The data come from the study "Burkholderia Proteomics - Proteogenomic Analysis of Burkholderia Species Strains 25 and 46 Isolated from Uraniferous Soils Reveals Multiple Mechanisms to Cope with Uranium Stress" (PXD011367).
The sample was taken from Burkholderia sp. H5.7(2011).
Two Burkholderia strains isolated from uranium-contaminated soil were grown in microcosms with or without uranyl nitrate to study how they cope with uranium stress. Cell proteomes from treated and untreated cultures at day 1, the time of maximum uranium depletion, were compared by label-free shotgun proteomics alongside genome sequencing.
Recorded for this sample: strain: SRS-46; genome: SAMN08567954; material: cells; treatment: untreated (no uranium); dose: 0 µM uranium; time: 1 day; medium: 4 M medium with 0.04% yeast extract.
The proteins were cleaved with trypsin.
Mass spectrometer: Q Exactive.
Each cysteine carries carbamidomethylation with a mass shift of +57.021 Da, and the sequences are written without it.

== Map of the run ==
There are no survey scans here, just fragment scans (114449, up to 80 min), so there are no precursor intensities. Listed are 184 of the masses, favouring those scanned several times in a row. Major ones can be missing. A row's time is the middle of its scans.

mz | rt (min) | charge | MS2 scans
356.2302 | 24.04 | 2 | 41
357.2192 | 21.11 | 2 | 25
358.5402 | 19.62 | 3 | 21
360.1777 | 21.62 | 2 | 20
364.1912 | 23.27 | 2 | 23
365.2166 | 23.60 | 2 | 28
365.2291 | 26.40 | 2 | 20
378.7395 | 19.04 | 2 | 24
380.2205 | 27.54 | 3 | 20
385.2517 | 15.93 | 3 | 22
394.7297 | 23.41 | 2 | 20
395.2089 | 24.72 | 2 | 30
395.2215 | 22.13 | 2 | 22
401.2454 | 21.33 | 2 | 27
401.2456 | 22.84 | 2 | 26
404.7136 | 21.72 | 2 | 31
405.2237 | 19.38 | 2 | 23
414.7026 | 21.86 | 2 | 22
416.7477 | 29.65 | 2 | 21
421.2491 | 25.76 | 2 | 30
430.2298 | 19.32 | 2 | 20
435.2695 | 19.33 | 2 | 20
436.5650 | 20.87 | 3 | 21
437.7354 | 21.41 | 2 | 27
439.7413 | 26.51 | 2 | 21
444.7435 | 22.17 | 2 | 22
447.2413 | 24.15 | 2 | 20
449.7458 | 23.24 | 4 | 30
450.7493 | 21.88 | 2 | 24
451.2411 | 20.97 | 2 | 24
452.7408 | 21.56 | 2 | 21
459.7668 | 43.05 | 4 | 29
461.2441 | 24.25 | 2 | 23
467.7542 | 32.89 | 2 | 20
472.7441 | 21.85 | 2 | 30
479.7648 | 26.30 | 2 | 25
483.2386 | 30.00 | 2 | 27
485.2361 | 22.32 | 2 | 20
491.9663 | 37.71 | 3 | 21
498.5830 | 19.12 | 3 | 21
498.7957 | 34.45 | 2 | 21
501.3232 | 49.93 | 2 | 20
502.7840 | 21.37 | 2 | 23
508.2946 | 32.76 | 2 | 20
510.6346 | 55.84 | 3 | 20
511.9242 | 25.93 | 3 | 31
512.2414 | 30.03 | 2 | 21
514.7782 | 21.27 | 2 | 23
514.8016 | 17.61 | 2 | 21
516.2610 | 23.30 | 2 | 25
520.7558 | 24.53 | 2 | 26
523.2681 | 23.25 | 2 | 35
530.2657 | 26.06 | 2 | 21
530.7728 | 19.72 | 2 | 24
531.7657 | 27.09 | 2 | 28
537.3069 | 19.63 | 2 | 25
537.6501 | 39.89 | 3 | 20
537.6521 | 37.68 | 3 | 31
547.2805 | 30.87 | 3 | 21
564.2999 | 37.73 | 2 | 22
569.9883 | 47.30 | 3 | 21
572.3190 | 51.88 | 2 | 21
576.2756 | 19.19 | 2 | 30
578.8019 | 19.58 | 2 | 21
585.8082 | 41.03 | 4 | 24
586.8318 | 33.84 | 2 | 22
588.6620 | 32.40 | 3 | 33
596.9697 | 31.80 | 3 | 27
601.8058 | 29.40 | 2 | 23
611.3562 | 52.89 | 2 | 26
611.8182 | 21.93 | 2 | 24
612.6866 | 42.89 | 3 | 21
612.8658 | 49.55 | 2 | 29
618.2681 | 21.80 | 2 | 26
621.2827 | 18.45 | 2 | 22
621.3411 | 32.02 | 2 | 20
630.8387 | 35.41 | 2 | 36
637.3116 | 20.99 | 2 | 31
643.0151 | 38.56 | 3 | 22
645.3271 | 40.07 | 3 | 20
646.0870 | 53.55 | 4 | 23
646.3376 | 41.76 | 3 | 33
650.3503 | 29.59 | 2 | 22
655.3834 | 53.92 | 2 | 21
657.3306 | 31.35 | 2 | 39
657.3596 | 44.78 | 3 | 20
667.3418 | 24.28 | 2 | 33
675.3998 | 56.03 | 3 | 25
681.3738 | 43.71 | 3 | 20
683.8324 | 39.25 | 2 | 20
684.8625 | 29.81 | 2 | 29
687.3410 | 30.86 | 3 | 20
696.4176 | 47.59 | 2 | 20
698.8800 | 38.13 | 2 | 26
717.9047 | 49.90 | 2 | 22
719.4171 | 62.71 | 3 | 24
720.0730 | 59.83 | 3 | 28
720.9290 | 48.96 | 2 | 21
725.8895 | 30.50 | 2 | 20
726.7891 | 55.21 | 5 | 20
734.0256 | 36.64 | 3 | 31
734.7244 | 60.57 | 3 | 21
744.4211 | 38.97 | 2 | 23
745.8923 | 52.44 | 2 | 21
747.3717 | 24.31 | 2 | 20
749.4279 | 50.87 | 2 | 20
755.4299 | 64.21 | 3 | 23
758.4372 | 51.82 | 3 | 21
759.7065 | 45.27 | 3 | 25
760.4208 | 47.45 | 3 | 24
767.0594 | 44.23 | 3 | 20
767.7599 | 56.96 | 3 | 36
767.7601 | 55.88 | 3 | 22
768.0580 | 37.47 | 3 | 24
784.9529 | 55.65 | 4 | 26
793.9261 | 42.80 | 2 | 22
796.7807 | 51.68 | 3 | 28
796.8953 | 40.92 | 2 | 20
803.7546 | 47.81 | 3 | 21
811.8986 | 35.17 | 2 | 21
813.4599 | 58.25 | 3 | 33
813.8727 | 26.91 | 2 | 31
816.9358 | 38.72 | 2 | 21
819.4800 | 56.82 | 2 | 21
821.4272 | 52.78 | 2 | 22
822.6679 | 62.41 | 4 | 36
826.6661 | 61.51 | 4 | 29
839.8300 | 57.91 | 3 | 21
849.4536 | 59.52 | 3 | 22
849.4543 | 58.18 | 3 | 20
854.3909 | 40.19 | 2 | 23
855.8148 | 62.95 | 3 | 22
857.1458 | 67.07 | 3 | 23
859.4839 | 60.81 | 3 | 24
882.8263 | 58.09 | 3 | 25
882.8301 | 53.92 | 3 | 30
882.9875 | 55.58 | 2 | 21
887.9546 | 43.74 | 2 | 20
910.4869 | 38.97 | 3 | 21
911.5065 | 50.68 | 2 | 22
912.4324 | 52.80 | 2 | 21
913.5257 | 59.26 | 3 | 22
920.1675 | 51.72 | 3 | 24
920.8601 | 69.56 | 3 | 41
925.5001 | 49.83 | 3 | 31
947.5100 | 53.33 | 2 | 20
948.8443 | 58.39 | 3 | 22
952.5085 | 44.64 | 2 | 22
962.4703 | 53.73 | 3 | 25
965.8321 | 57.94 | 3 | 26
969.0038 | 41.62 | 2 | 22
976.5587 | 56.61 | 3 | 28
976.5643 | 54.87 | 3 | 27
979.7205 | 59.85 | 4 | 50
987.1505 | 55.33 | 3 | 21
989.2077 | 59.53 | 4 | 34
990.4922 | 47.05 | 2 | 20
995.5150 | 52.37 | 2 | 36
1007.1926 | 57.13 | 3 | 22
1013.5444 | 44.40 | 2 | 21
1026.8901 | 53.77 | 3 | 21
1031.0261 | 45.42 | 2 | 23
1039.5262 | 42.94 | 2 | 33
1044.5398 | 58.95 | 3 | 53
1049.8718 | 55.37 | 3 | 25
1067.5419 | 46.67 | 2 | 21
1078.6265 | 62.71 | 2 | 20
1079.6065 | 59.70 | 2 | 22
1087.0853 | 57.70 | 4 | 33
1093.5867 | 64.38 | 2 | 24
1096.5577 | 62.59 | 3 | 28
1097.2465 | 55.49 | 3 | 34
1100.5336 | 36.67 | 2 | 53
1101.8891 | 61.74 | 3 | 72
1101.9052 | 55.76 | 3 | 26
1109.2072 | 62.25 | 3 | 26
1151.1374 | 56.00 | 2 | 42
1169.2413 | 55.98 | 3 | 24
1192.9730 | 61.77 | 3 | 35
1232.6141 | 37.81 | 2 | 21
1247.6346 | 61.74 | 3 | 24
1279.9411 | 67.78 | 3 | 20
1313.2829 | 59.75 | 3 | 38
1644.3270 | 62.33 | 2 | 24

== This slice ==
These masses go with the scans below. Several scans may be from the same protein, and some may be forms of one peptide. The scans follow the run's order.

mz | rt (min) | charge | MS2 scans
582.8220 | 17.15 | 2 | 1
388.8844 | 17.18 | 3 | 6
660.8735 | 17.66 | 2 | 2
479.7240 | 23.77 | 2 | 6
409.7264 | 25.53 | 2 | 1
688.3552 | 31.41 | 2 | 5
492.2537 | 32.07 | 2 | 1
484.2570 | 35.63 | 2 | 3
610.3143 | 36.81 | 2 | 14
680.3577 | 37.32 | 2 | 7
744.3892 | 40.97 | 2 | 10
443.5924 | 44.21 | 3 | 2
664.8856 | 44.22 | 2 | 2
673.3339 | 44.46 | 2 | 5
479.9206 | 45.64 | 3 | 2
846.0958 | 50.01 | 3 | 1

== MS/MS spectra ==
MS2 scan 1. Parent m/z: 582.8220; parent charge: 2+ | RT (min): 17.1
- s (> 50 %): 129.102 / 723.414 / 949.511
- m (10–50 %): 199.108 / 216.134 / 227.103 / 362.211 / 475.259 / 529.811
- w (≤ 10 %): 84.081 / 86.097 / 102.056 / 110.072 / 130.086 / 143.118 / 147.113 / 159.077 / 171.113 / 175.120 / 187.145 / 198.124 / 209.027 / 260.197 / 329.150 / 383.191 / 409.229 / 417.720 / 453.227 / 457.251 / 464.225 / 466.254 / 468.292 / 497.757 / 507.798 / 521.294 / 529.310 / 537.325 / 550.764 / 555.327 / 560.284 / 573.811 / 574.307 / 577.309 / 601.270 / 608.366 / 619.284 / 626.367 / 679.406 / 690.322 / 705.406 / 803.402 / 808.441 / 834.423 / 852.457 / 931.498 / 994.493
Annotation: 147.113 [y1 +K] | 260.197 [y2 +L] | 468.292 [y4 +HA] | 555.327 [y5 +S] | 626.367 [y6 +A] | 723.414 [y7 +P] | 362.211 [y7^2+] | 852.457 [y8 +E] | 949.511 [y9 +P] | 475.259 [y9^2+] | 216.134 [b2 +SK] | 453.227 [b9^2+] | 129.102 [y1-H2O] | 130.086 [y1-NH3] | 705.406 [y7-H2O] | 931.498 [y9-H2O] | 466.254 [y9-H2O^2+] | 198.124 [b2-H2O] | 199.108 [b2-NH3] | 573.811 [precursor-H2O^2+] | 574.307 [precursor-NH3^2+] | 159.077 [internal AS] | 227.103 [internal PE] | 464.225 [internal PASHA] | 577.309 [internal PASHAL] | 619.284 [internal PEPASH] | 84.081 [imm. K-NH3] | 86.097 [imm. L/I] | 102.056 [imm. E] | 110.072 [imm. H]
Assignment: SKPEPASHALK (confidence 99%)
From: Probable cytosol aminopeptidase (pepA, A0A117WLG6, Burkholderia ubonensis)

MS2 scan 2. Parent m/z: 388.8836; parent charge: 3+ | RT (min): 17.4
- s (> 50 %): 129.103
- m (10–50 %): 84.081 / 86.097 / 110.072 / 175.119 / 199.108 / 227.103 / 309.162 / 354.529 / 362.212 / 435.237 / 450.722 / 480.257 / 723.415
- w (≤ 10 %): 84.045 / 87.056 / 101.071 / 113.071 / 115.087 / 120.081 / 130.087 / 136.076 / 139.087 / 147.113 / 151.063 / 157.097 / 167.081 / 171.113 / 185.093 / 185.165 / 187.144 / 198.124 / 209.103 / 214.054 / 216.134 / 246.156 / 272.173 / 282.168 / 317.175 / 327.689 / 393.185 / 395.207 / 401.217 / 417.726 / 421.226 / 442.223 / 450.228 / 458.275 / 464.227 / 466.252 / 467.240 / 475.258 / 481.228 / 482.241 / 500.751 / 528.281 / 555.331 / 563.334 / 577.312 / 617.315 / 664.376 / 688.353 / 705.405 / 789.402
The same neutral mass as scan 1, in a different charge state and at about the same time. Shared peaks include scan 1's b2, y1, y7, y7^2+ and y9^2+.
Annotation: 147.113 [y1 +K] | 723.415 [y7] | 362.212 [y7^2+] | 475.258 [y9^2+ +PE] | 317.175 [y9^3+] | 216.134 [b2 +SK] | 157.097 [b3^2+ +P] | 129.103 [y1-H2O] | 130.087 [y1-NH3] | 705.405 [y7-H2O] | 417.726 [y8-H2O^2+] | 466.252 [y9-H2O^2+] | 198.124 [b2-H2O] | 199.108 [b2-NH3] | 464.227 [internal PASHA] | 577.312 [internal PASHAL] | 84.045 [imm. E-H2O] | 84.081 [imm. K-NH3] | 86.097 [imm. L/I] | 110.072 [imm. H]
Assignment: SKPEPASHALK (confidence 99%)
From: Probable cytosol aminopeptidase (pepA, A0A117WLG6, Burkholderia ubonensis)

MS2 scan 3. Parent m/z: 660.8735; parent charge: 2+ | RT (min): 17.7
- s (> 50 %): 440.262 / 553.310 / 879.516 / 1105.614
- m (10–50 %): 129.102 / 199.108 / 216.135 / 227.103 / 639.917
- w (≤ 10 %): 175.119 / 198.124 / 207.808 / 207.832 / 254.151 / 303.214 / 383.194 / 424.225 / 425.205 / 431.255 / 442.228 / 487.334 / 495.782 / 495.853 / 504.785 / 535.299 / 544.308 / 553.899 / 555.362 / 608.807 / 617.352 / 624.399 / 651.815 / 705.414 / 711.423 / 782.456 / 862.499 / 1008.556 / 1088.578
Against scan 1, this peptide measures about 156.10 Da heavier. The peaks in common include scan 1's b2. Moved by the same mass: scan 1's y1 to 303.214 (y2 here), y4 to 624.399 (y5 here), y5 to 711.423 (y6 here), y6 to 782.456 (y7 here), y7 to 879.516 (y8 here).
Annotation: 175.119 [y1 +R] | 303.214 [y2 +K] | 487.334 [y4 +AL] | 624.399 [y5 +H] | 711.423 [y6 +S] | 782.456 [y7 +A] | 879.516 [y8 +P] | 440.262 [y8^2+] | 1008.556 [y9 +E] | 504.785 [y9^2+] | 1105.614 [y10 +P] | 553.310 [y10^2+] | 617.352 [y11^2+ +K] | 216.135 [b2 +SK] | 442.228 [b4 +PE] | 862.499 [y8-NH3] | 431.255 [y8-H2O^2+] | 495.782 [y9-H2O^2+] | 1088.578 [y10-NH3] | 544.308 [y10-H2O^2+] | 198.124 [b2-H2O] | 199.108 [b2-NH3] | 424.225 [b4-H2O] | 425.205 [b4-NH3] | 227.103 [internal PE]
Assignment: SKPEPASHALKR (confidence 99%)
From: Probable cytosol aminopeptidase (pepA, A0A117WLG6, Burkholderia ubonensis)

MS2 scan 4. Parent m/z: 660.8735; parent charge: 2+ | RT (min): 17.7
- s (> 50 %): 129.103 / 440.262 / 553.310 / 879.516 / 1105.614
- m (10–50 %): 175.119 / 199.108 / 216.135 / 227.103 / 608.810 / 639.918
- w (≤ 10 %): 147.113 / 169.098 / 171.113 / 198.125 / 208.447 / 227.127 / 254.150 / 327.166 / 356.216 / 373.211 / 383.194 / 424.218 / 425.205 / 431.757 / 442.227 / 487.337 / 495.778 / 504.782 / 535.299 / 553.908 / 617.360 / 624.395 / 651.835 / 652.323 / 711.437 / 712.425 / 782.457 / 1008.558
The same precursor as scan 3 and at about the same time. Shared peaks include scan 3's y7, y8, y8^2+, y9, y9^2+, y10, y10^2+ and y11^2+.
Annotation: 175.119 [y1 +R] | 487.337 [y4 +ALK] | 624.395 [y5 +H] | 356.216 [y6^2+ +S] | 782.457 [y7 +A] | 879.516 [y8 +P] | 440.262 [y8^2+] | 1008.558 [y9 +E] | 504.782 [y9^2+] | 1105.614 [y10 +P] | 553.310 [y10^2+] | 617.360 [y11^2+ +K] | 216.135 [b2 +SK] | 442.227 [b4 +PE] | 495.778 [y9-H2O^2+] | 198.125 [b2-H2O] | 199.108 [b2-NH3] | 424.218 [b4-H2O] | 425.205 [b4-NH3] | 169.098 [internal PA] | 227.103 [internal PE]
Assignment: SKPEPASHALKR (confidence 99%)
From: Probable cytosol aminopeptidase (pepA, A0A117WLG6, Burkholderia ubonensis)

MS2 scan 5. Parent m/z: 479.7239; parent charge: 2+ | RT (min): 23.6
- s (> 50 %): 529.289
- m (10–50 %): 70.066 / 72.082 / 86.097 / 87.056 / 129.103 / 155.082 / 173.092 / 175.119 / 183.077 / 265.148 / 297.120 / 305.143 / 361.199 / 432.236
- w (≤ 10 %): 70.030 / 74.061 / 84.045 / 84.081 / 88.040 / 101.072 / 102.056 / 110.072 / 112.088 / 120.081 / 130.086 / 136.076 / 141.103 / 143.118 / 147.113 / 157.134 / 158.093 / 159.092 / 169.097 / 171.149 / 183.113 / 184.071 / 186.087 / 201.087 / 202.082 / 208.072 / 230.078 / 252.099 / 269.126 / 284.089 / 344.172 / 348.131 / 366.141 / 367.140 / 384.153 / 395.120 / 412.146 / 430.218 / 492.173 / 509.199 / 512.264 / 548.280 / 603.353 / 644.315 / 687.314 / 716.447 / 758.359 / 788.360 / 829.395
Annotation: 175.119 [y1 +R] | 361.199 [y2 +W] | 432.236 [y3 +A] | 529.289 [y4 +P] | 265.148 [y4^2+] | 644.315 [y5 +D] | 758.359 [y6 +N] | 829.395 [y7 +A] | 201.087 [b2 +EA] | 158.093 [y1-NH3] | 344.172 [y2-NH3] | 512.264 [y4-NH3] | 183.077 [b2-H2O] | 297.120 [b3-H2O] | 412.146 [b4-H2O] | 509.199 [b5-H2O] | 102.056 [a1] | 173.092 [a2] | 141.103 [internal PA-CO] | 169.097 [internal PA] | 186.087 [internal AN] | 202.082 [internal ND-CO] | 230.078 [internal ND] | 70.066 [imm. P] | 84.045 [imm. E-H2O] | 87.056 [imm. N] | 88.040 [imm. D] | 112.088 [imm. R-NH3] | 159.092 [imm. W]
Assignment: EANDPAWR (confidence 99%)
From: Probable cytosol aminopeptidase (pepA, A0A117WLG6, Burkholderia ubonensis)

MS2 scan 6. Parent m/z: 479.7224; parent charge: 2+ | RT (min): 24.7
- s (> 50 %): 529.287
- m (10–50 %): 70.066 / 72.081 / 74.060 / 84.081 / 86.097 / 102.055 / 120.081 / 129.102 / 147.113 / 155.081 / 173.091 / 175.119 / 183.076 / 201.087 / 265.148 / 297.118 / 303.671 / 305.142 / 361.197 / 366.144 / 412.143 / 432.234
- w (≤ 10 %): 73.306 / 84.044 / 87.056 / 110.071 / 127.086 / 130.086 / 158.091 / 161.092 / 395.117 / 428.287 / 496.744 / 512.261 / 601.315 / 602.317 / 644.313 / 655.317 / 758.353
Same precursor as scan 5. Shared peaks include that scan's b2, y1, y2, y3, y4, y4^2+, y5 and y6.
Annotation: 175.119 [y1 +R] | 361.197 [y2 +W] | 432.234 [y3 +A] | 529.287 [y4 +P] | 265.148 [y4^2+] | 644.313 [y5 +D] | 758.353 [y6 +N] | 201.087 [b2 +EA] | 158.091 [y1-NH3] | 512.261 [y4-NH3] | 183.076 [b2-H2O] | 297.118 [b3-H2O] | 412.143 [b4-H2O] | 102.055 [a1] | 173.091 [a2] | 70.066 [imm. P] | 84.044 [imm. E-H2O] | 87.056 [imm. N]
Assignment: EANDPAWR (confidence 99%)
From: Probable cytosol aminopeptidase (pepA, A0A117WLG6, Burkholderia ubonensis)

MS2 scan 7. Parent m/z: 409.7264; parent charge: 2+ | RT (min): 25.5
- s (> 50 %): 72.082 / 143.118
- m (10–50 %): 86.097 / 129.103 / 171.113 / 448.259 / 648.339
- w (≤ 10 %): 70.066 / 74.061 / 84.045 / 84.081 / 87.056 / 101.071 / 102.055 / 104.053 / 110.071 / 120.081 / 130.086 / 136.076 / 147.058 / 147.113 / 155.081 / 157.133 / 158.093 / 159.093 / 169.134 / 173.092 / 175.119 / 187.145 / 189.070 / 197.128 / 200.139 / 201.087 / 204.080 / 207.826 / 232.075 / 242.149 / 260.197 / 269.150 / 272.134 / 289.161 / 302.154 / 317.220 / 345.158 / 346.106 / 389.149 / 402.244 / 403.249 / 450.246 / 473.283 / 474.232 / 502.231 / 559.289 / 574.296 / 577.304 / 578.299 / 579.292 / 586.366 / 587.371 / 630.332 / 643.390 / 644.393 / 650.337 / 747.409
Annotation: 147.113 [y1 +K] | 260.197 [y2 +L] | 317.220 [y3 +G] | 448.259 [y4 +M] | 577.304 [y5 +E] | 648.339 [y6 +A] | 747.409 [y7 +V] | 171.113 [b2 +AV] | 242.149 [b3 +A] | 502.231 [b5 +EM] | 129.103 [y1-H2O] | 130.086 [y1-NH3] | 559.289 [y5-H2O] | 630.332 [y6-H2O] | 143.118 [a2] | 173.092 [internal AE-CO] | 189.070 [internal MG] | 201.087 [internal AE] | 302.154 [internal MGL] | 389.149 [internal AEMG] | 72.082 [imm. V] | 84.045 [imm. E-H2O] | 84.081 [imm. K-NH3] | 86.097 [imm. L/I] | 102.055 [imm. E] | 104.053 [imm. M]
Assignment: AVAEMGLK (confidence 99%)
From: Probable cytosol aminopeptidase (pepA, A0A117WLG6, Burkholderia ubonensis)

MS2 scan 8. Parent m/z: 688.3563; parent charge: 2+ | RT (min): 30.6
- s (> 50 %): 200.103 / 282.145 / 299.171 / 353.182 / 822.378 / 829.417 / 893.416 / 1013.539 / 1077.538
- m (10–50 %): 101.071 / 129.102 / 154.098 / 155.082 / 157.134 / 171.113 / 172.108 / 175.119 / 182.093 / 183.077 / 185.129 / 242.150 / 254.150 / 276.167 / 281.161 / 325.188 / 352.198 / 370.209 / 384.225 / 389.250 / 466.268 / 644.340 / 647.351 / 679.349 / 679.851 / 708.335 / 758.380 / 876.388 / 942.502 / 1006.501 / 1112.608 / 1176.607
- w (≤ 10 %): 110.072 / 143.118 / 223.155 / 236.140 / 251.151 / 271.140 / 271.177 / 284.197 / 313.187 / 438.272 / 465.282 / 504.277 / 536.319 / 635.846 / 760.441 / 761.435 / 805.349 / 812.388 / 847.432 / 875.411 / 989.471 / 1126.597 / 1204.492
Annotation: 175.119 [y1 +R] | 276.167 [y2 +T] | 389.250 [y3 +L] | 504.277 [y4 +D] | 708.335 [y6 +GM(ox)] | 822.378 [y7 +N] | 893.416 [y8 +A] | 1006.501 [y9 +L] | 1077.538 [y10 +A] | 1176.607 [y11 +V] | 200.103 [b2 +QA] | 299.171 [b3 +V] | 370.209 [b4 +A] | 644.340 [y6-CH4SO] | 758.380 [y7-CH4SO] | 805.349 [y7-NH3] | 829.417 [y8-CH4SO] | 875.411 [y8-H2O] | 876.388 [y8-NH3] | 942.502 [y9-CH4SO] | 989.471 [y9-NH3] | 1013.539 [y10-CH4SO] | 1112.608 [y11-CH4SO] | 182.093 [b2-H2O] | 183.077 [b2-NH3] | 281.161 [b3-H2O] | 282.145 [b3-NH3] | 352.198 [b4-H2O] | 353.182 [b4-NH3] | 465.282 [b5-H2O] | 466.268 [b5-NH3] | 536.319 [b6-H2O] | 101.071 [a1] | 172.108 [a2] | 271.177 [a3] | 679.349 [precursor-H2O^2+] | 143.118 [internal AV-CO] | 157.134 [internal AL-CO] | 171.113 [internal AV] | 185.129 [internal AL] | 242.150 [internal AVA] | 284.197 [internal VAL] | 679.851 [precursor-H2O^2+ M+1]
Assignment: QAVALANGM(ox)DLTR (confidence 99%)
From: Probable cytosol aminopeptidase (pepA, A0A117WLG6, Burkholderia ubonensis)

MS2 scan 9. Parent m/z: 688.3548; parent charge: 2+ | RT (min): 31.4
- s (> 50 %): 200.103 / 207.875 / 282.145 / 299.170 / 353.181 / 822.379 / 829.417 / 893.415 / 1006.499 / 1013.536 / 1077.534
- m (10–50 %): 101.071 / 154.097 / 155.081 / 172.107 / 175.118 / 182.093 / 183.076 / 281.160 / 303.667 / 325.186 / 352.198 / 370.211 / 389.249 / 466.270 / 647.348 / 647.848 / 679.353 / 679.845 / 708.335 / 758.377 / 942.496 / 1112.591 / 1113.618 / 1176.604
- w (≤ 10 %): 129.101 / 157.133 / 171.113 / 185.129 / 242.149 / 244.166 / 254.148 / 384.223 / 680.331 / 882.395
Same precursor as scan 8. Recurring here: that scan's y1, y3, y6, y7, y8, y9, y10 and y11.
Annotation: 175.118 [y1 +R] | 389.249 [y3 +LT] | 708.335 [y6 +GM(ox)D] | 822.379 [y7 +N] | 893.415 [y8 +A] | 1006.499 [y9 +L] | 1077.534 [y10 +A] | 1176.604 [y11 +V] | 200.103 [b2 +QA] | 299.170 [b3 +V] | 370.211 [b4 +A] | 758.377 [y7-CH4SO] | 829.417 [y8-CH4SO] | 942.496 [y9-CH4SO] | 1013.536 [y10-CH4SO] | 182.093 [b2-H2O] | 183.076 [b2-NH3] | 281.160 [b3-H2O] | 282.145 [b3-NH3] | 352.198 [b4-H2O] | 353.181 [b4-NH3] | 466.270 [b5-NH3] | 101.071 [a1] | 172.107 [a2] | 679.353 [precursor-H2O^2+] | 679.845 [precursor-NH3^2+] | 157.133 [internal AL-CO] | 171.113 [internal AV] | 185.129 [internal AL] | 242.149 [internal AVA]
Assignment: QAVALANGM(ox)DLTR (confidence 99%)
From: Probable cytosol aminopeptidase (pepA, A0A117WLG6, Burkholderia ubonensis)

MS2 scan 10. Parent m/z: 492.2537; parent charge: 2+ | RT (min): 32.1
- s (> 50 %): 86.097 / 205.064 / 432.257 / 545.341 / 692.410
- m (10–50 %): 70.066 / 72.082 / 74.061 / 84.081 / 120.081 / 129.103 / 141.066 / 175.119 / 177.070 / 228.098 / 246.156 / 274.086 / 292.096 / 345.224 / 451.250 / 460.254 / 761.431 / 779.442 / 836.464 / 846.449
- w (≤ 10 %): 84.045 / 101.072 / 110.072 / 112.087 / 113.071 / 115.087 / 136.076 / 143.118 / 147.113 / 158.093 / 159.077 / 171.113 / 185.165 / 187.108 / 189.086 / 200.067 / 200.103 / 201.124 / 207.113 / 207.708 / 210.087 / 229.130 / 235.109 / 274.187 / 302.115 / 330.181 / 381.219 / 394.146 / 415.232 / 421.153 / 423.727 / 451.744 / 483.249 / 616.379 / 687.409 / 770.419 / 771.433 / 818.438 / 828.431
Annotation: 175.119 [y1 +R] | 246.156 [y2 +A] | 345.224 [y3 +V] | 432.257 [y4 +S] | 545.341 [y5 +L] | 692.410 [y6 +F] | 779.442 [y7 +S] | 836.464 [y8 +G] | 205.064 [b2 +M(ox)G] | 292.096 [b3 +S] | 158.093 [y1-NH3] | 229.130 [y2-NH3] | 415.232 [y4-NH3] | 761.431 [y7-H2O] | 381.219 [y7-H2O^2+] | 141.066 [b2-CH4SO] | 228.098 [b3-CH4SO] | 274.086 [b3-H2O] | 421.153 [b4-H2O] | 177.070 [a2] | 460.254 [precursor-CH4SO^2+] | 483.249 [precursor-H2O^2+] | 143.118 [internal VA-CO] | 171.113 [internal VA] | 187.108 [internal SV] | 201.124 [internal LS] | 207.113 [internal SF-CO] | 235.109 [internal SF] | 72.082 [imm. V] | 86.097 [imm. L/I] | 112.087 [imm. R-NH3] | 120.081 [imm. F]
Assignment: M(ox)GSFLSVAR (confidence 99%)
From: Probable cytosol aminopeptidase (pepA, A0A117WLG6, Burkholderia ubonensis)

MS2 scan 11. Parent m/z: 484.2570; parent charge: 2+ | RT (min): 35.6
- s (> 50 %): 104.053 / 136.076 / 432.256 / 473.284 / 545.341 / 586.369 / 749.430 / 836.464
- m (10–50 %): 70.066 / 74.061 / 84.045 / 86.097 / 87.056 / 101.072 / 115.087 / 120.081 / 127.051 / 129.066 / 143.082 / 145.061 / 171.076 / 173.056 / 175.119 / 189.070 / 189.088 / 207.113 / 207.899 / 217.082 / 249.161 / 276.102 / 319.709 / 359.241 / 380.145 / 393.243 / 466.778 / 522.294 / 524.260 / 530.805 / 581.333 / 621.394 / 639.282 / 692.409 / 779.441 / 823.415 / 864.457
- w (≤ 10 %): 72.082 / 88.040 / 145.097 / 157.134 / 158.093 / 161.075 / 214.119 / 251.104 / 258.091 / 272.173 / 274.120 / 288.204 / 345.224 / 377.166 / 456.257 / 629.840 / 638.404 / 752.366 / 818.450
Compared with scan 10, this peptide measures about 15.99 Da lighter. Recurring here: that scan's y1, y3, y4, y5, y6, y7 and y8. Shifted by that mass: that scan's b2 to 189.070, b3 to 276.102.
Annotation: 175.119 [y1 +R] | 345.224 [y3 +VA] | 432.256 [y4 +S] | 545.341 [y5 +L] | 692.409 [y6 +F] | 779.441 [y7 +S] | 836.464 [y8 +G] | 189.070 [b2 +MG] | 276.102 [b3 +S] | 158.093 [y1-NH3] | 818.450 [y8-H2O] | 258.091 [b3-H2O] | 161.075 [a2] | 72.082 [imm. V] | 86.097 [imm. L/I] | 104.053 [imm. M] | 120.081 [imm. F]
Assignment: MGSFLSVAR (confidence 99%)
From: Probable cytosol aminopeptidase (pepA, A0A117WLG6, Burkholderia ubonensis)
Probable second peptide in the scan: TDYLNALR, charge 2, m/z 483.26; its peaks: 217.082 [b2] | 288.204 [y2] | 359.241 [y3] | 380.145 [b3] | 473.284 [y4] | 586.369 [y5] | 749.430 [y6] | 864.457 [y7]

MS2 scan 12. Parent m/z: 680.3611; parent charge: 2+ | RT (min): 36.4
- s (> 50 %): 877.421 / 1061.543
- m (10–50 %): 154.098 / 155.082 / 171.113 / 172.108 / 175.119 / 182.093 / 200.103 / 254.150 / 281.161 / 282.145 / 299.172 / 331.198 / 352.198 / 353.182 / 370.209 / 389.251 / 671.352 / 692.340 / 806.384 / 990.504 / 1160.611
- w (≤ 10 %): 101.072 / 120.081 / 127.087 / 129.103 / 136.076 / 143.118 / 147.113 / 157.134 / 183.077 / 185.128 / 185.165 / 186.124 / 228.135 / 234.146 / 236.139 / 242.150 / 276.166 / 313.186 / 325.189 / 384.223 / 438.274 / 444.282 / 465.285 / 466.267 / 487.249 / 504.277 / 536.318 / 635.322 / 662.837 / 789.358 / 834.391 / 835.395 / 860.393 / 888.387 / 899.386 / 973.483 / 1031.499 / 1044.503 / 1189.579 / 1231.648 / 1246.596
Compared with scan 9, the neutral mass is about 15.99 Da lighter. Shared peaks include scan 9's b2, b3, b4, y1 and y3. Shifted by that mass: scan 9's y6 to 692.340, y7 to 806.384, y8 to 877.421, y9 to 990.504, y10 to 1061.543.
Annotation: 175.119 [y1 +R] | 276.166 [y2 +T] | 389.251 [y3 +L] | 504.277 [y4 +D] | 635.322 [y5 +M] | 692.340 [y6 +G] | 806.384 [y7 +N] | 877.421 [y8 +A] | 990.504 [y9 +L] | 1061.543 [y10 +A] | 1160.611 [y11 +V] | 1231.648 [y12 +A] | 200.103 [b2 +QA] | 299.172 [b3 +V] | 370.209 [b4 +A] | 487.249 [y4-NH3] | 789.358 [y7-NH3] | 860.393 [y8-NH3] | 973.483 [y9-NH3] | 182.093 [b2-H2O] | 183.077 [b2-NH3] | 281.161 [b3-H2O] | 282.145 [b3-NH3] | 352.198 [b4-H2O] | 353.182 [b4-NH3] | 465.285 [b5-H2O] | 466.267 [b5-NH3] | 536.318 [b6-H2O] | 101.072 [a1] | 172.108 [a2] | 671.352 [precursor-H2O^2+] | 143.118 [internal AV-CO] | 157.134 [internal AL-CO] | 171.113 [internal AV] | 185.128 [internal AL] | 242.150 [internal AVA]
Assignment: QAVALANGMDLTR (confidence 99%)
From: Probable cytosol aminopeptidase (pepA, A0A117WLG6, Burkholderia ubonensis)

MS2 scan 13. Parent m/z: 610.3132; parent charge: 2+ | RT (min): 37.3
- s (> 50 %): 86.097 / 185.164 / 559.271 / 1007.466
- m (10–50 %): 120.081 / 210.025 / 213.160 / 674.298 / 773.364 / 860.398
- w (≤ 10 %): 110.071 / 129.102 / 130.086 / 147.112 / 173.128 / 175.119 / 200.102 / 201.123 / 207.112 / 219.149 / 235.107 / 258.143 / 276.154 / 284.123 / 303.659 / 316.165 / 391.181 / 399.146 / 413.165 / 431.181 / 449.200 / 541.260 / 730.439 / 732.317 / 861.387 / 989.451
Annotation: 147.112 [y1 +K] | 276.154 [y2 +E] | 391.181 [y3 +D] | 559.271 [y5 +PA] | 674.298 [y6 +D] | 773.364 [y7 +V] | 860.398 [y8 +S] | 1007.466 [y9 +F] | 213.160 [b2 +IV] | 129.102 [y1-H2O] | 130.086 [y1-NH3] | 258.143 [y2-H2O] | 541.260 [y5-H2O] | 989.451 [y9-H2O] | 185.164 [a2] | 207.112 [internal FS-CO] | 235.107 [internal FS] | 284.123 [internal DPA] | 413.165 [internal PADE] | 449.200 [internal FSVD] | 86.097 [imm. L/I] | 120.081 [imm. F]
Assignment: IVFSVDPADEK (confidence 99%)
From: Probable cytosol aminopeptidase (pepA, A0A117WLG6, Burkholderia ubonensis)

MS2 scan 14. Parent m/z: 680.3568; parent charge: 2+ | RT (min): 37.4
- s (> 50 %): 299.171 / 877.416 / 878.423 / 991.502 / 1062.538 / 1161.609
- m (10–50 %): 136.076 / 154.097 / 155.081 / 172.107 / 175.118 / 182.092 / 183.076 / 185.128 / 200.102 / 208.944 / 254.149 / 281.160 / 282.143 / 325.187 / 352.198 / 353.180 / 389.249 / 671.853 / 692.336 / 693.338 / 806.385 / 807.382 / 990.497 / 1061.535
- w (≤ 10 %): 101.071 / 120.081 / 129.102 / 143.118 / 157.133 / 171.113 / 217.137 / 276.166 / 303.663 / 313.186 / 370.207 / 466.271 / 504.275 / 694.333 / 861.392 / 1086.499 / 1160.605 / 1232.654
Same precursor as scan 12. Shared peaks include scan 12's y3, y4, y6, y7, y8, y9, y10 and y11.
Annotation: 175.118 [y1 +R] | 276.166 [y2 +T] | 389.249 [y3 +L] | 504.275 [y4 +D] | 692.336 [y6 +GM] | 806.385 [y7 +N] | 877.416 [y8 +A] | 990.497 [y9 +L] | 1061.535 [y10 +A] | 1160.605 [y11 +V] | 200.102 [b2 +QA] | 299.171 [b3 +V] | 370.207 [b4 +A] | 182.092 [b2-H2O] | 183.076 [b2-NH3] | 281.160 [b3-H2O] | 282.143 [b3-NH3] | 352.198 [b4-H2O] | 353.180 [b4-NH3] | 101.071 [a1] | 172.107 [a2] | 143.118 [internal AV-CO] | 157.133 [internal AL-CO] | 171.113 [internal AV] | 185.128 [internal AL]
Assignment: QAVALANGMDLTR (confidence 99%)
From: Probable cytosol aminopeptidase (pepA, A0A117WLG6, Burkholderia ubonensis)

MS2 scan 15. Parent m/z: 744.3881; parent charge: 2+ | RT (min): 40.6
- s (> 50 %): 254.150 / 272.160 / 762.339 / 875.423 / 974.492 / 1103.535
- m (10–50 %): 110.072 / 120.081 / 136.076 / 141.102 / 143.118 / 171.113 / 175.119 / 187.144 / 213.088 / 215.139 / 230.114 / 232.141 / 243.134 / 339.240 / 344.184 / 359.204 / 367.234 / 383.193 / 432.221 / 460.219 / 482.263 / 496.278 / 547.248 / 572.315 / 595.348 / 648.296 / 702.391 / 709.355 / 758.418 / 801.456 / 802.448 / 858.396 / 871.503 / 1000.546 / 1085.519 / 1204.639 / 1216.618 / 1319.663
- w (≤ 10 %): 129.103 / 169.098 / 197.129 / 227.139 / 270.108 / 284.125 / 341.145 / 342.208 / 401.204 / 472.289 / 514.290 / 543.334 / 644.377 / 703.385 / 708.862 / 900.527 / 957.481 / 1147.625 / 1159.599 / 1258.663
Annotation: 175.119 [y1 +R] | 232.141 [y2 +G] | 432.221 [y4 +AE] | 547.248 [y5 +D] | 648.296 [y6 +T] | 762.339 [y7 +N] | 875.423 [y8 +L] | 974.492 [y9 +V] | 1103.535 [y10 +E] | 1216.618 [y11 +I] | 171.113 [b2 +GL] | 272.160 [b3 +T] | 514.290 [b5 +IE] | 858.396 [y8-NH3] | 1085.519 [y10-H2O] | 254.150 [b3-H2O] | 367.234 [b4-H2O] | 496.278 [b5-H2O] | 595.348 [b6-H2O] | 143.118 [a2] | 187.144 [internal LT-CO] | 197.129 [internal LT-H2O] | 215.139 [internal LT] | 243.134 [internal IE] | 344.184 [internal TIE]
Assignment: GLTIEVLNTDAEGR (confidence 99%)
From: Probable cytosol aminopeptidase (pepA, A0A117WLG6, Burkholderia ubonensis)

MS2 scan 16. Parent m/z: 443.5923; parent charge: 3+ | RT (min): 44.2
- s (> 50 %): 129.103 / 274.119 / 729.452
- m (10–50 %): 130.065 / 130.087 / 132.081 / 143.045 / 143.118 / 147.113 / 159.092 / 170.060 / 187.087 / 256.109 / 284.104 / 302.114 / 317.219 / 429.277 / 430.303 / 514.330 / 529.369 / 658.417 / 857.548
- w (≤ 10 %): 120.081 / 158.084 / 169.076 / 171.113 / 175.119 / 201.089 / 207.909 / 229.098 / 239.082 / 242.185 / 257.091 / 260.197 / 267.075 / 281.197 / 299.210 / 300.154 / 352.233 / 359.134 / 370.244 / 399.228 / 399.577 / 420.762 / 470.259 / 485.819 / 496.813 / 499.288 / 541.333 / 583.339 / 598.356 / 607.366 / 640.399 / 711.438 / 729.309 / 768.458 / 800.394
Annotation: 147.113 [y1 +K] | 260.197 [y2 +L] | 317.219 [y3 +G] | 430.303 [y4 +L] | 529.369 [y5 +V] | 658.417 [y6 +E] | 729.452 [y7 +A] | 857.548 [y8 +K] | 429.277 [y8^2+] | 485.819 [y9^2+ +L] | 514.330 [y10^2+ +G] | 607.366 [y11^2+ +W] | 302.114 [b2 +DW] | 359.134 [b3 +G] | 800.394 [b7] | 129.103 [y1-H2O] | 130.087 [y1-NH3] | 242.185 [y2-H2O] | 299.210 [y3-H2O] | 640.399 [y6-H2O] | 711.438 [y7-H2O] | 420.762 [y8-NH3^2+] | 284.104 [b2-H2O] | 274.119 [a2] | 143.118 [internal GL-CO] | 171.113 [internal GL] | 201.089 [internal AE] | 300.154 [internal AEV] | 370.244 [internal GLKA] | 159.092 [imm. W]
Assignment: DWGLKAEVLGLK (confidence 99%)
From: Probable cytosol aminopeptidase (pepA, A0A117WLG6, Burkholderia ubonensis)

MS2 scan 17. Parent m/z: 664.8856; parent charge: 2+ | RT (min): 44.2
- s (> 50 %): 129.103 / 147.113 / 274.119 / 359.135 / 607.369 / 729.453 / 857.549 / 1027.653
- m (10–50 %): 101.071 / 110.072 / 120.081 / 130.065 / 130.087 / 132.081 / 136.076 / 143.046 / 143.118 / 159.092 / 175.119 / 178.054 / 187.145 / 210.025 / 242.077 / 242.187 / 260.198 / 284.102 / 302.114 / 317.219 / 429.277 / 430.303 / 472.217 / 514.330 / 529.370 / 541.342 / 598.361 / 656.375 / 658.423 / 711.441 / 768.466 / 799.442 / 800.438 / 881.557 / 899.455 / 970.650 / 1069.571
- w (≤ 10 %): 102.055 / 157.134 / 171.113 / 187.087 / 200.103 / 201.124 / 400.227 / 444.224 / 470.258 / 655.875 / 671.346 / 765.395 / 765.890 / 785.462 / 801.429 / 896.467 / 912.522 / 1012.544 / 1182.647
The same neutral mass as scan 16, at another charge and at about the same time. Shared peaks include scan 16's y4, y5, y6, y7, y8, y8^2+, y10^2+ and y11^2+.
Annotation: 147.113 [y1 +K] | 260.198 [y2 +L] | 317.219 [y3 +G] | 430.303 [y4 +L] | 529.370 [y5 +V] | 658.423 [y6 +E] | 729.453 [y7 +A] | 857.549 [y8 +K] | 429.277 [y8^2+] | 1027.653 [y10 +GL] | 514.330 [y10^2+] | 607.369 [y11^2+ +W] | 302.114 [b2 +DW] | 359.135 [b3 +G] | 472.217 [b4 +L] | 671.346 [b6 +KA] | 899.455 [b8 +EV] | 1012.544 [b9 +L] | 1069.571 [b10 +G] | 1182.647 [b11 +L] | 129.103 [y1-H2O] | 130.087 [y1-NH3] | 242.187 [y2-H2O] | 711.441 [y7-H2O] | 598.361 [y11-H2O^2+] | 284.102 [b2-H2O] | 274.119 [a2] | 444.224 [a4] | 655.875 [precursor-H2O^2+] | 656.375 [precursor-NH3^2+] | 143.118 [internal GL-CO] | 171.113 [internal GL] | 102.055 [imm. E] | 159.092 [imm. W]
Assignment: DWGLKAEVLGLK (confidence 99%)
From: Probable cytosol aminopeptidase (pepA, A0A117WLG6, Burkholderia ubonensis)

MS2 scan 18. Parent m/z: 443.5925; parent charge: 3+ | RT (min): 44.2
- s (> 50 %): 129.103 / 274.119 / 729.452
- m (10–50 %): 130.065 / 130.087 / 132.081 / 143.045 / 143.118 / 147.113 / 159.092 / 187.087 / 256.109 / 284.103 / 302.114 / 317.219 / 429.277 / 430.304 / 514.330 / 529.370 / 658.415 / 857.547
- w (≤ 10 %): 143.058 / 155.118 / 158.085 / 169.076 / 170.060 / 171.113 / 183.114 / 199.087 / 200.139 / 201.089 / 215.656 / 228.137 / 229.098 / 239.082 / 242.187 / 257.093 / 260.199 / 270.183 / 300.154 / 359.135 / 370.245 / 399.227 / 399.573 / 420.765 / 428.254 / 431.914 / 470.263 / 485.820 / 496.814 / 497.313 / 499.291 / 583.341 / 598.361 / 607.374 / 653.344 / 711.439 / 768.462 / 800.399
The same precursor as scan 16 and at about the same time. Recurring here: that scan's y5, y6, y7, y8, y8^2+, y9^2+, y10^2+ and y11^2+.
Annotation: 147.113 [y1 +K] | 260.199 [y2 +L] | 317.219 [y3 +G] | 430.304 [y4 +L] | 215.656 [y4^2+] | 529.370 [y5 +V] | 658.415 [y6 +E] | 729.452 [y7 +A] | 857.547 [y8 +K] | 429.277 [y8^2+] | 485.820 [y9^2+ +L] | 514.330 [y10^2+ +G] | 607.374 [y11^2+ +W] | 302.114 [b2 +DW] | 359.135 [b3 +G] | 800.399 [b7] | 129.103 [y1-H2O] | 130.087 [y1-NH3] | 242.187 [y2-H2O] | 711.439 [y7-H2O] | 420.765 [y8-NH3^2+] | 598.361 [y11-H2O^2+] | 284.103 [b2-H2O] | 653.344 [b6-H2O] | 274.119 [a2] | 143.118 [internal GL-CO] | 171.113 [internal GL] | 200.139 [internal KA] | 201.089 [internal AE] | 270.183 [internal VLG] | 300.154 [internal AEV] | 370.245 [internal GLKA] | 399.227 [internal EVLG] | 428.254 [internal KAEV] | 159.092 [imm. W]
Assignment: DWGLKAEVLGLK (confidence 99%)
From: Probable cytosol aminopeptidase (pepA, A0A117WLG6, Burkholderia ubonensis)

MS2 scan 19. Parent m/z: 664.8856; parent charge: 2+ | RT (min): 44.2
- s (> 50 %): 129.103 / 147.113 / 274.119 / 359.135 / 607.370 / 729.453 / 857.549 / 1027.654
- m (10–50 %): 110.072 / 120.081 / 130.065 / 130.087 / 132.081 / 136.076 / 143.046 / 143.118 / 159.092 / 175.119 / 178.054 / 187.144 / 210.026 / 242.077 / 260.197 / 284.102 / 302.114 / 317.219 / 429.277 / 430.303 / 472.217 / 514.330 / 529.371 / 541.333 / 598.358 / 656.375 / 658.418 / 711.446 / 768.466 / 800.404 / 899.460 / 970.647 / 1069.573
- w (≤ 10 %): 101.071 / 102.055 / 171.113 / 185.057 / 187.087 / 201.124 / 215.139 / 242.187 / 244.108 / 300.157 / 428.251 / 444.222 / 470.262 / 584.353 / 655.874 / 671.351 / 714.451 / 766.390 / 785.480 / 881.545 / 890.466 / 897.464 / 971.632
Same precursor as scan 17 and at about the same time. The peaks in common include that scan's y5, y6, y7, y8, y8^2+, y10, y10^2+ and y11^2+.
Annotation: 147.113 [y1 +K] | 260.197 [y2 +L] | 317.219 [y3 +G] | 430.303 [y4 +L] | 529.371 [y5 +V] | 658.418 [y6 +E] | 729.453 [y7 +A] | 857.549 [y8 +K] | 429.277 [y8^2+] | 1027.654 [y10 +GL] | 514.330 [y10^2+] | 607.370 [y11^2+ +W] | 302.114 [b2 +DW] | 359.135 [b3 +G] | 472.217 [b4 +L] | 671.351 [b6 +KA] | 899.460 [b8 +EV] | 1069.573 [b10 +LG] | 129.103 [y1-H2O] | 130.087 [y1-NH3] | 242.187 [y2-H2O] | 711.446 [y7-H2O] | 598.358 [y11-H2O^2+] | 284.102 [b2-H2O] | 274.119 [a2] | 444.222 [a4] | 655.874 [precursor-H2O^2+] | 656.375 [precursor-NH3^2+] | 143.118 [internal GL-CO] | 171.113 [internal GL] | 244.108 [internal WG] | 300.157 [internal AEV] | 428.251 [internal KAEV] | 102.055 [imm. E] | 159.092 [imm. W]
Assignment: DWGLKAEVLGLK (confidence 99%)
From: Probable cytosol aminopeptidase (pepA, A0A117WLG6, Burkholderia ubonensis)

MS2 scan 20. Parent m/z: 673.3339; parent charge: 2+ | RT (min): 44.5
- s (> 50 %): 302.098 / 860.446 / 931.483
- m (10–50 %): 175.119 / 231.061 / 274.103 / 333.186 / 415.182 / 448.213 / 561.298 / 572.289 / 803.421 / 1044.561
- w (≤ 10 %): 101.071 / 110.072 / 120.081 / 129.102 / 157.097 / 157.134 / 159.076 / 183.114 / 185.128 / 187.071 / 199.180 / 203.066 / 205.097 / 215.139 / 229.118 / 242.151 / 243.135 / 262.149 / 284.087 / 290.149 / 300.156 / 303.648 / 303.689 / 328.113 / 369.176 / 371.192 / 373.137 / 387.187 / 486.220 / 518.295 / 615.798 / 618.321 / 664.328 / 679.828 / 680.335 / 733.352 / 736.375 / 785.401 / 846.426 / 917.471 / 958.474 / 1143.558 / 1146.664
Annotation: 175.119 [y1 +R] | 262.149 [y2 +S] | 333.186 [y3 +A] | 448.213 [y4 +D] | 561.298 [y5 +L] | 803.421 [y7 +EL] | 860.446 [y8 +G] | 931.483 [y9 +A] | 1044.561 [y10 +L] | 231.061 [b2 +DD] | 302.098 [b3 +A] | 415.182 [b4 +L] | 486.220 [b5 +A] | 785.401 [y7-H2O] | 284.087 [b3-H2O] | 203.066 [a2] | 274.103 [a3] | 387.187 [a4] | 664.328 [precursor-H2O^2+] | 157.134 [internal AL-CO] | 159.076 [internal AS] | 185.128 [internal AL] | 187.071 [internal DA] | 215.139 [internal EL-CO] | 229.118 [internal LD] | 242.151 [internal LAG] | 243.135 [internal EL] | 300.156 [internal DAL] | 371.192 [internal DALA]
Assignment: DDALAGELLDASR (confidence 99%)
From: Probable cytosol aminopeptidase (pepA, A0A117WLG6, Burkholderia ubonensis)
Probable second peptide in the scan: FGVELIGASPEAIDKAEDR, charge 3, m/z 673.01; its peaks: 205.097 [b2] | 618.321 [y5] | 846.426 [y7] | 917.471 [y8] | 1143.558 [y10]

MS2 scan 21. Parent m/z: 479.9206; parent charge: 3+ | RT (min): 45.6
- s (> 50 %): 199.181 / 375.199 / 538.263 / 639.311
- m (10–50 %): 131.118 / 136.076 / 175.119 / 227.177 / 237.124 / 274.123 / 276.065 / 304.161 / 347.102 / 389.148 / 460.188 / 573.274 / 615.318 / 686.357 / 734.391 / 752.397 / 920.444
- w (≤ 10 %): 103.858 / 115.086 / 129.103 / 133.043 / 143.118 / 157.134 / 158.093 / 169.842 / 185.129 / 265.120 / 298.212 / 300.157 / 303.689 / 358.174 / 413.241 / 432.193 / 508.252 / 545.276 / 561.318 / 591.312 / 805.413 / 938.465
Annotation: 175.119 [y1 +R] | 304.161 [y2 +E] | 375.199 [y3 +A] | 538.263 [y4 +Y] | 639.311 [y5 +T] | 752.397 [y6 +L] | 938.465 [y8 +DA] | 227.177 [b2 +LI] | 615.318 [b5 +LCD] | 686.357 [b6 +A] | 158.093 [y1-NH3] | 358.174 [y3-NH3] | 734.391 [y6-H2O] | 920.444 [y8-H2O] | 199.181 [a2] | 157.134 [internal AL-CO] | 185.129 [internal AL] | 237.124 [internal TY-CO] | 265.120 [internal TY] | 274.123 [internal LC] | 276.065 [internal CD] | 300.157 [internal DAL] | 347.102 [internal CDA] | 389.148 [internal LCD] | 460.188 [internal LCDA] | 133.043 [imm. C(cam)] | 136.076 [imm. Y]
Assignment: LILCDALTYAER (confidence 99%)
From: Probable cytosol aminopeptidase (pepA, A0A117WLG6, Burkholderia ubonensis)

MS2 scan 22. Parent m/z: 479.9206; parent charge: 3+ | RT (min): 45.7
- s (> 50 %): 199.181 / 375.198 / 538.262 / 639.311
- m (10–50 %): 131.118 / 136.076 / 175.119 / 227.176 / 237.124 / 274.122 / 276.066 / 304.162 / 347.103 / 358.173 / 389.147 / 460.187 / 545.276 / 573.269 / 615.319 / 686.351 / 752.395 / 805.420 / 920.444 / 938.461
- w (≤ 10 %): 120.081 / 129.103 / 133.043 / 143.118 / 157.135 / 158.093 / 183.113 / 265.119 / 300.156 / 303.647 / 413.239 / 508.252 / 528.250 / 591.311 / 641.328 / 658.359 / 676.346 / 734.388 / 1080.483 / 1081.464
Same precursor as scan 21 and at about the same time. The peaks in common include scan 21's b6, y1, y2, y3, y4, y5, y6 and y8.
Annotation: 175.119 [y1 +R] | 304.162 [y2 +E] | 375.198 [y3 +A] | 538.262 [y4 +Y] | 639.311 [y5 +T] | 752.395 [y6 +L] | 938.461 [y8 +DA] | 227.176 [b2 +LI] | 615.319 [b5 +LCD] | 686.351 [b6 +A] | 158.093 [y1-NH3] | 358.173 [y3-NH3] | 734.388 [y6-H2O] | 805.420 [y7-H2O] | 920.444 [y8-H2O] | 1080.483 [y9-H2O] | 1081.464 [y9-NH3] | 199.181 [a2] | 658.359 [a6] | 237.124 [internal TY-CO] | 265.119 [internal TY] | 274.122 [internal LC] | 276.066 [internal CD] | 300.156 [internal DAL] | 347.103 [internal CDA] | 389.147 [internal LCD] | 460.187 [internal LCDA] | 133.043 [imm. C(cam)] | 136.076 [imm. Y]
Assignment: LILCDALTYAER (confidence 99%)
From: Probable cytosol aminopeptidase (pepA, A0A117WLG6, Burkholderia ubonensis)

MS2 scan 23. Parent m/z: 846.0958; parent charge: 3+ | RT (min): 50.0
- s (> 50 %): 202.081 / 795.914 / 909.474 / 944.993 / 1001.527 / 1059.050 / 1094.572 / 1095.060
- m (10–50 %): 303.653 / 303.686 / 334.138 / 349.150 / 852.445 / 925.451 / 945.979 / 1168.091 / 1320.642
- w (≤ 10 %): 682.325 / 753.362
Annotation: 682.325 [y5] | 753.362 [y6 +A] | 925.451 [y8 +TA] | 1320.642 [y13] | 795.914 [y16^2+ +GGR] | 852.445 [y17^2+ +I] | 909.474 [y18^2+ +N] | 944.993 [y19^2+ +A] | 1001.527 [y20^2+ +L] | 1059.050 [y21^2+ +D] | 1094.572 [y22^2+ +A] | 1168.091 [y23^2+ +F] | 202.081 [b2 +SN] | 349.150 [b3 +F] | 334.138 [internal FAD]
Assignment: SNFADLANIGGRPAGAVTAACFLSR (confidence 45%) / SNFADIANIGGRPAGAVTAACFLSR (confidence 45%)
The sequence fits with Ile and with Leu.
From: Probable cytosol aminopeptidase (pepA, A0A117WLG6, Burkholderia ubonensis)

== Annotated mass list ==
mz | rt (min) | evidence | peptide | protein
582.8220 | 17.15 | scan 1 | SKPEPASHALK | pepA
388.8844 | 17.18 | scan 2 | SKPEPASHALK | pepA
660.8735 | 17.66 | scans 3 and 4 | SKPEPASHALKR | pepA
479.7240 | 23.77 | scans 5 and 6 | EANDPAWR | pepA
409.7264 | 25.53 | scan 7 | AVAEMGLK | pepA
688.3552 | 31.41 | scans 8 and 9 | QAVALANGM(ox)DLTR | pepA
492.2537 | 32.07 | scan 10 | M(ox)GSFLSVAR | pepA
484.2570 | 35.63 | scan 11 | MGSFLSVAR | pepA
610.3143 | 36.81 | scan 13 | IVFSVDPADEK | pepA
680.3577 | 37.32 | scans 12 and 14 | QAVALANGMDLTR | pepA
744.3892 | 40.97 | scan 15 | GLTIEVLNTDAEGR | pepA
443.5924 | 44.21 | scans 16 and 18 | DWGLKAEVLGLK | pepA
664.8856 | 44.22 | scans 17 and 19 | DWGLKAEVLGLK | pepA
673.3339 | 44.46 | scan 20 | DDALAGELLDASR | pepA
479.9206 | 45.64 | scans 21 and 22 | LILCDALTYAER | pepA
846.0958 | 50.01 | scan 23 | SNFADLANIGGRPAGAVTAACFLSR (I or L uncertain) | pepA

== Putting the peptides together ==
- Scans 1, 2, 3, 4, 5, 6, 7, 8, 9, 10, 11, 12, 13, 14, 15, 16, 17, 18, 19, 20, 21, 22 and 23: 12 peptides of Probable cytosol aminopeptidase (pepA, A0A117WLG6, Burkholderia ubonensis). These scans cover residues 153-175, 183-195, 220-231, 238-246, 310-317, 347-372, 403-423 and 436-460 of its 503 residues.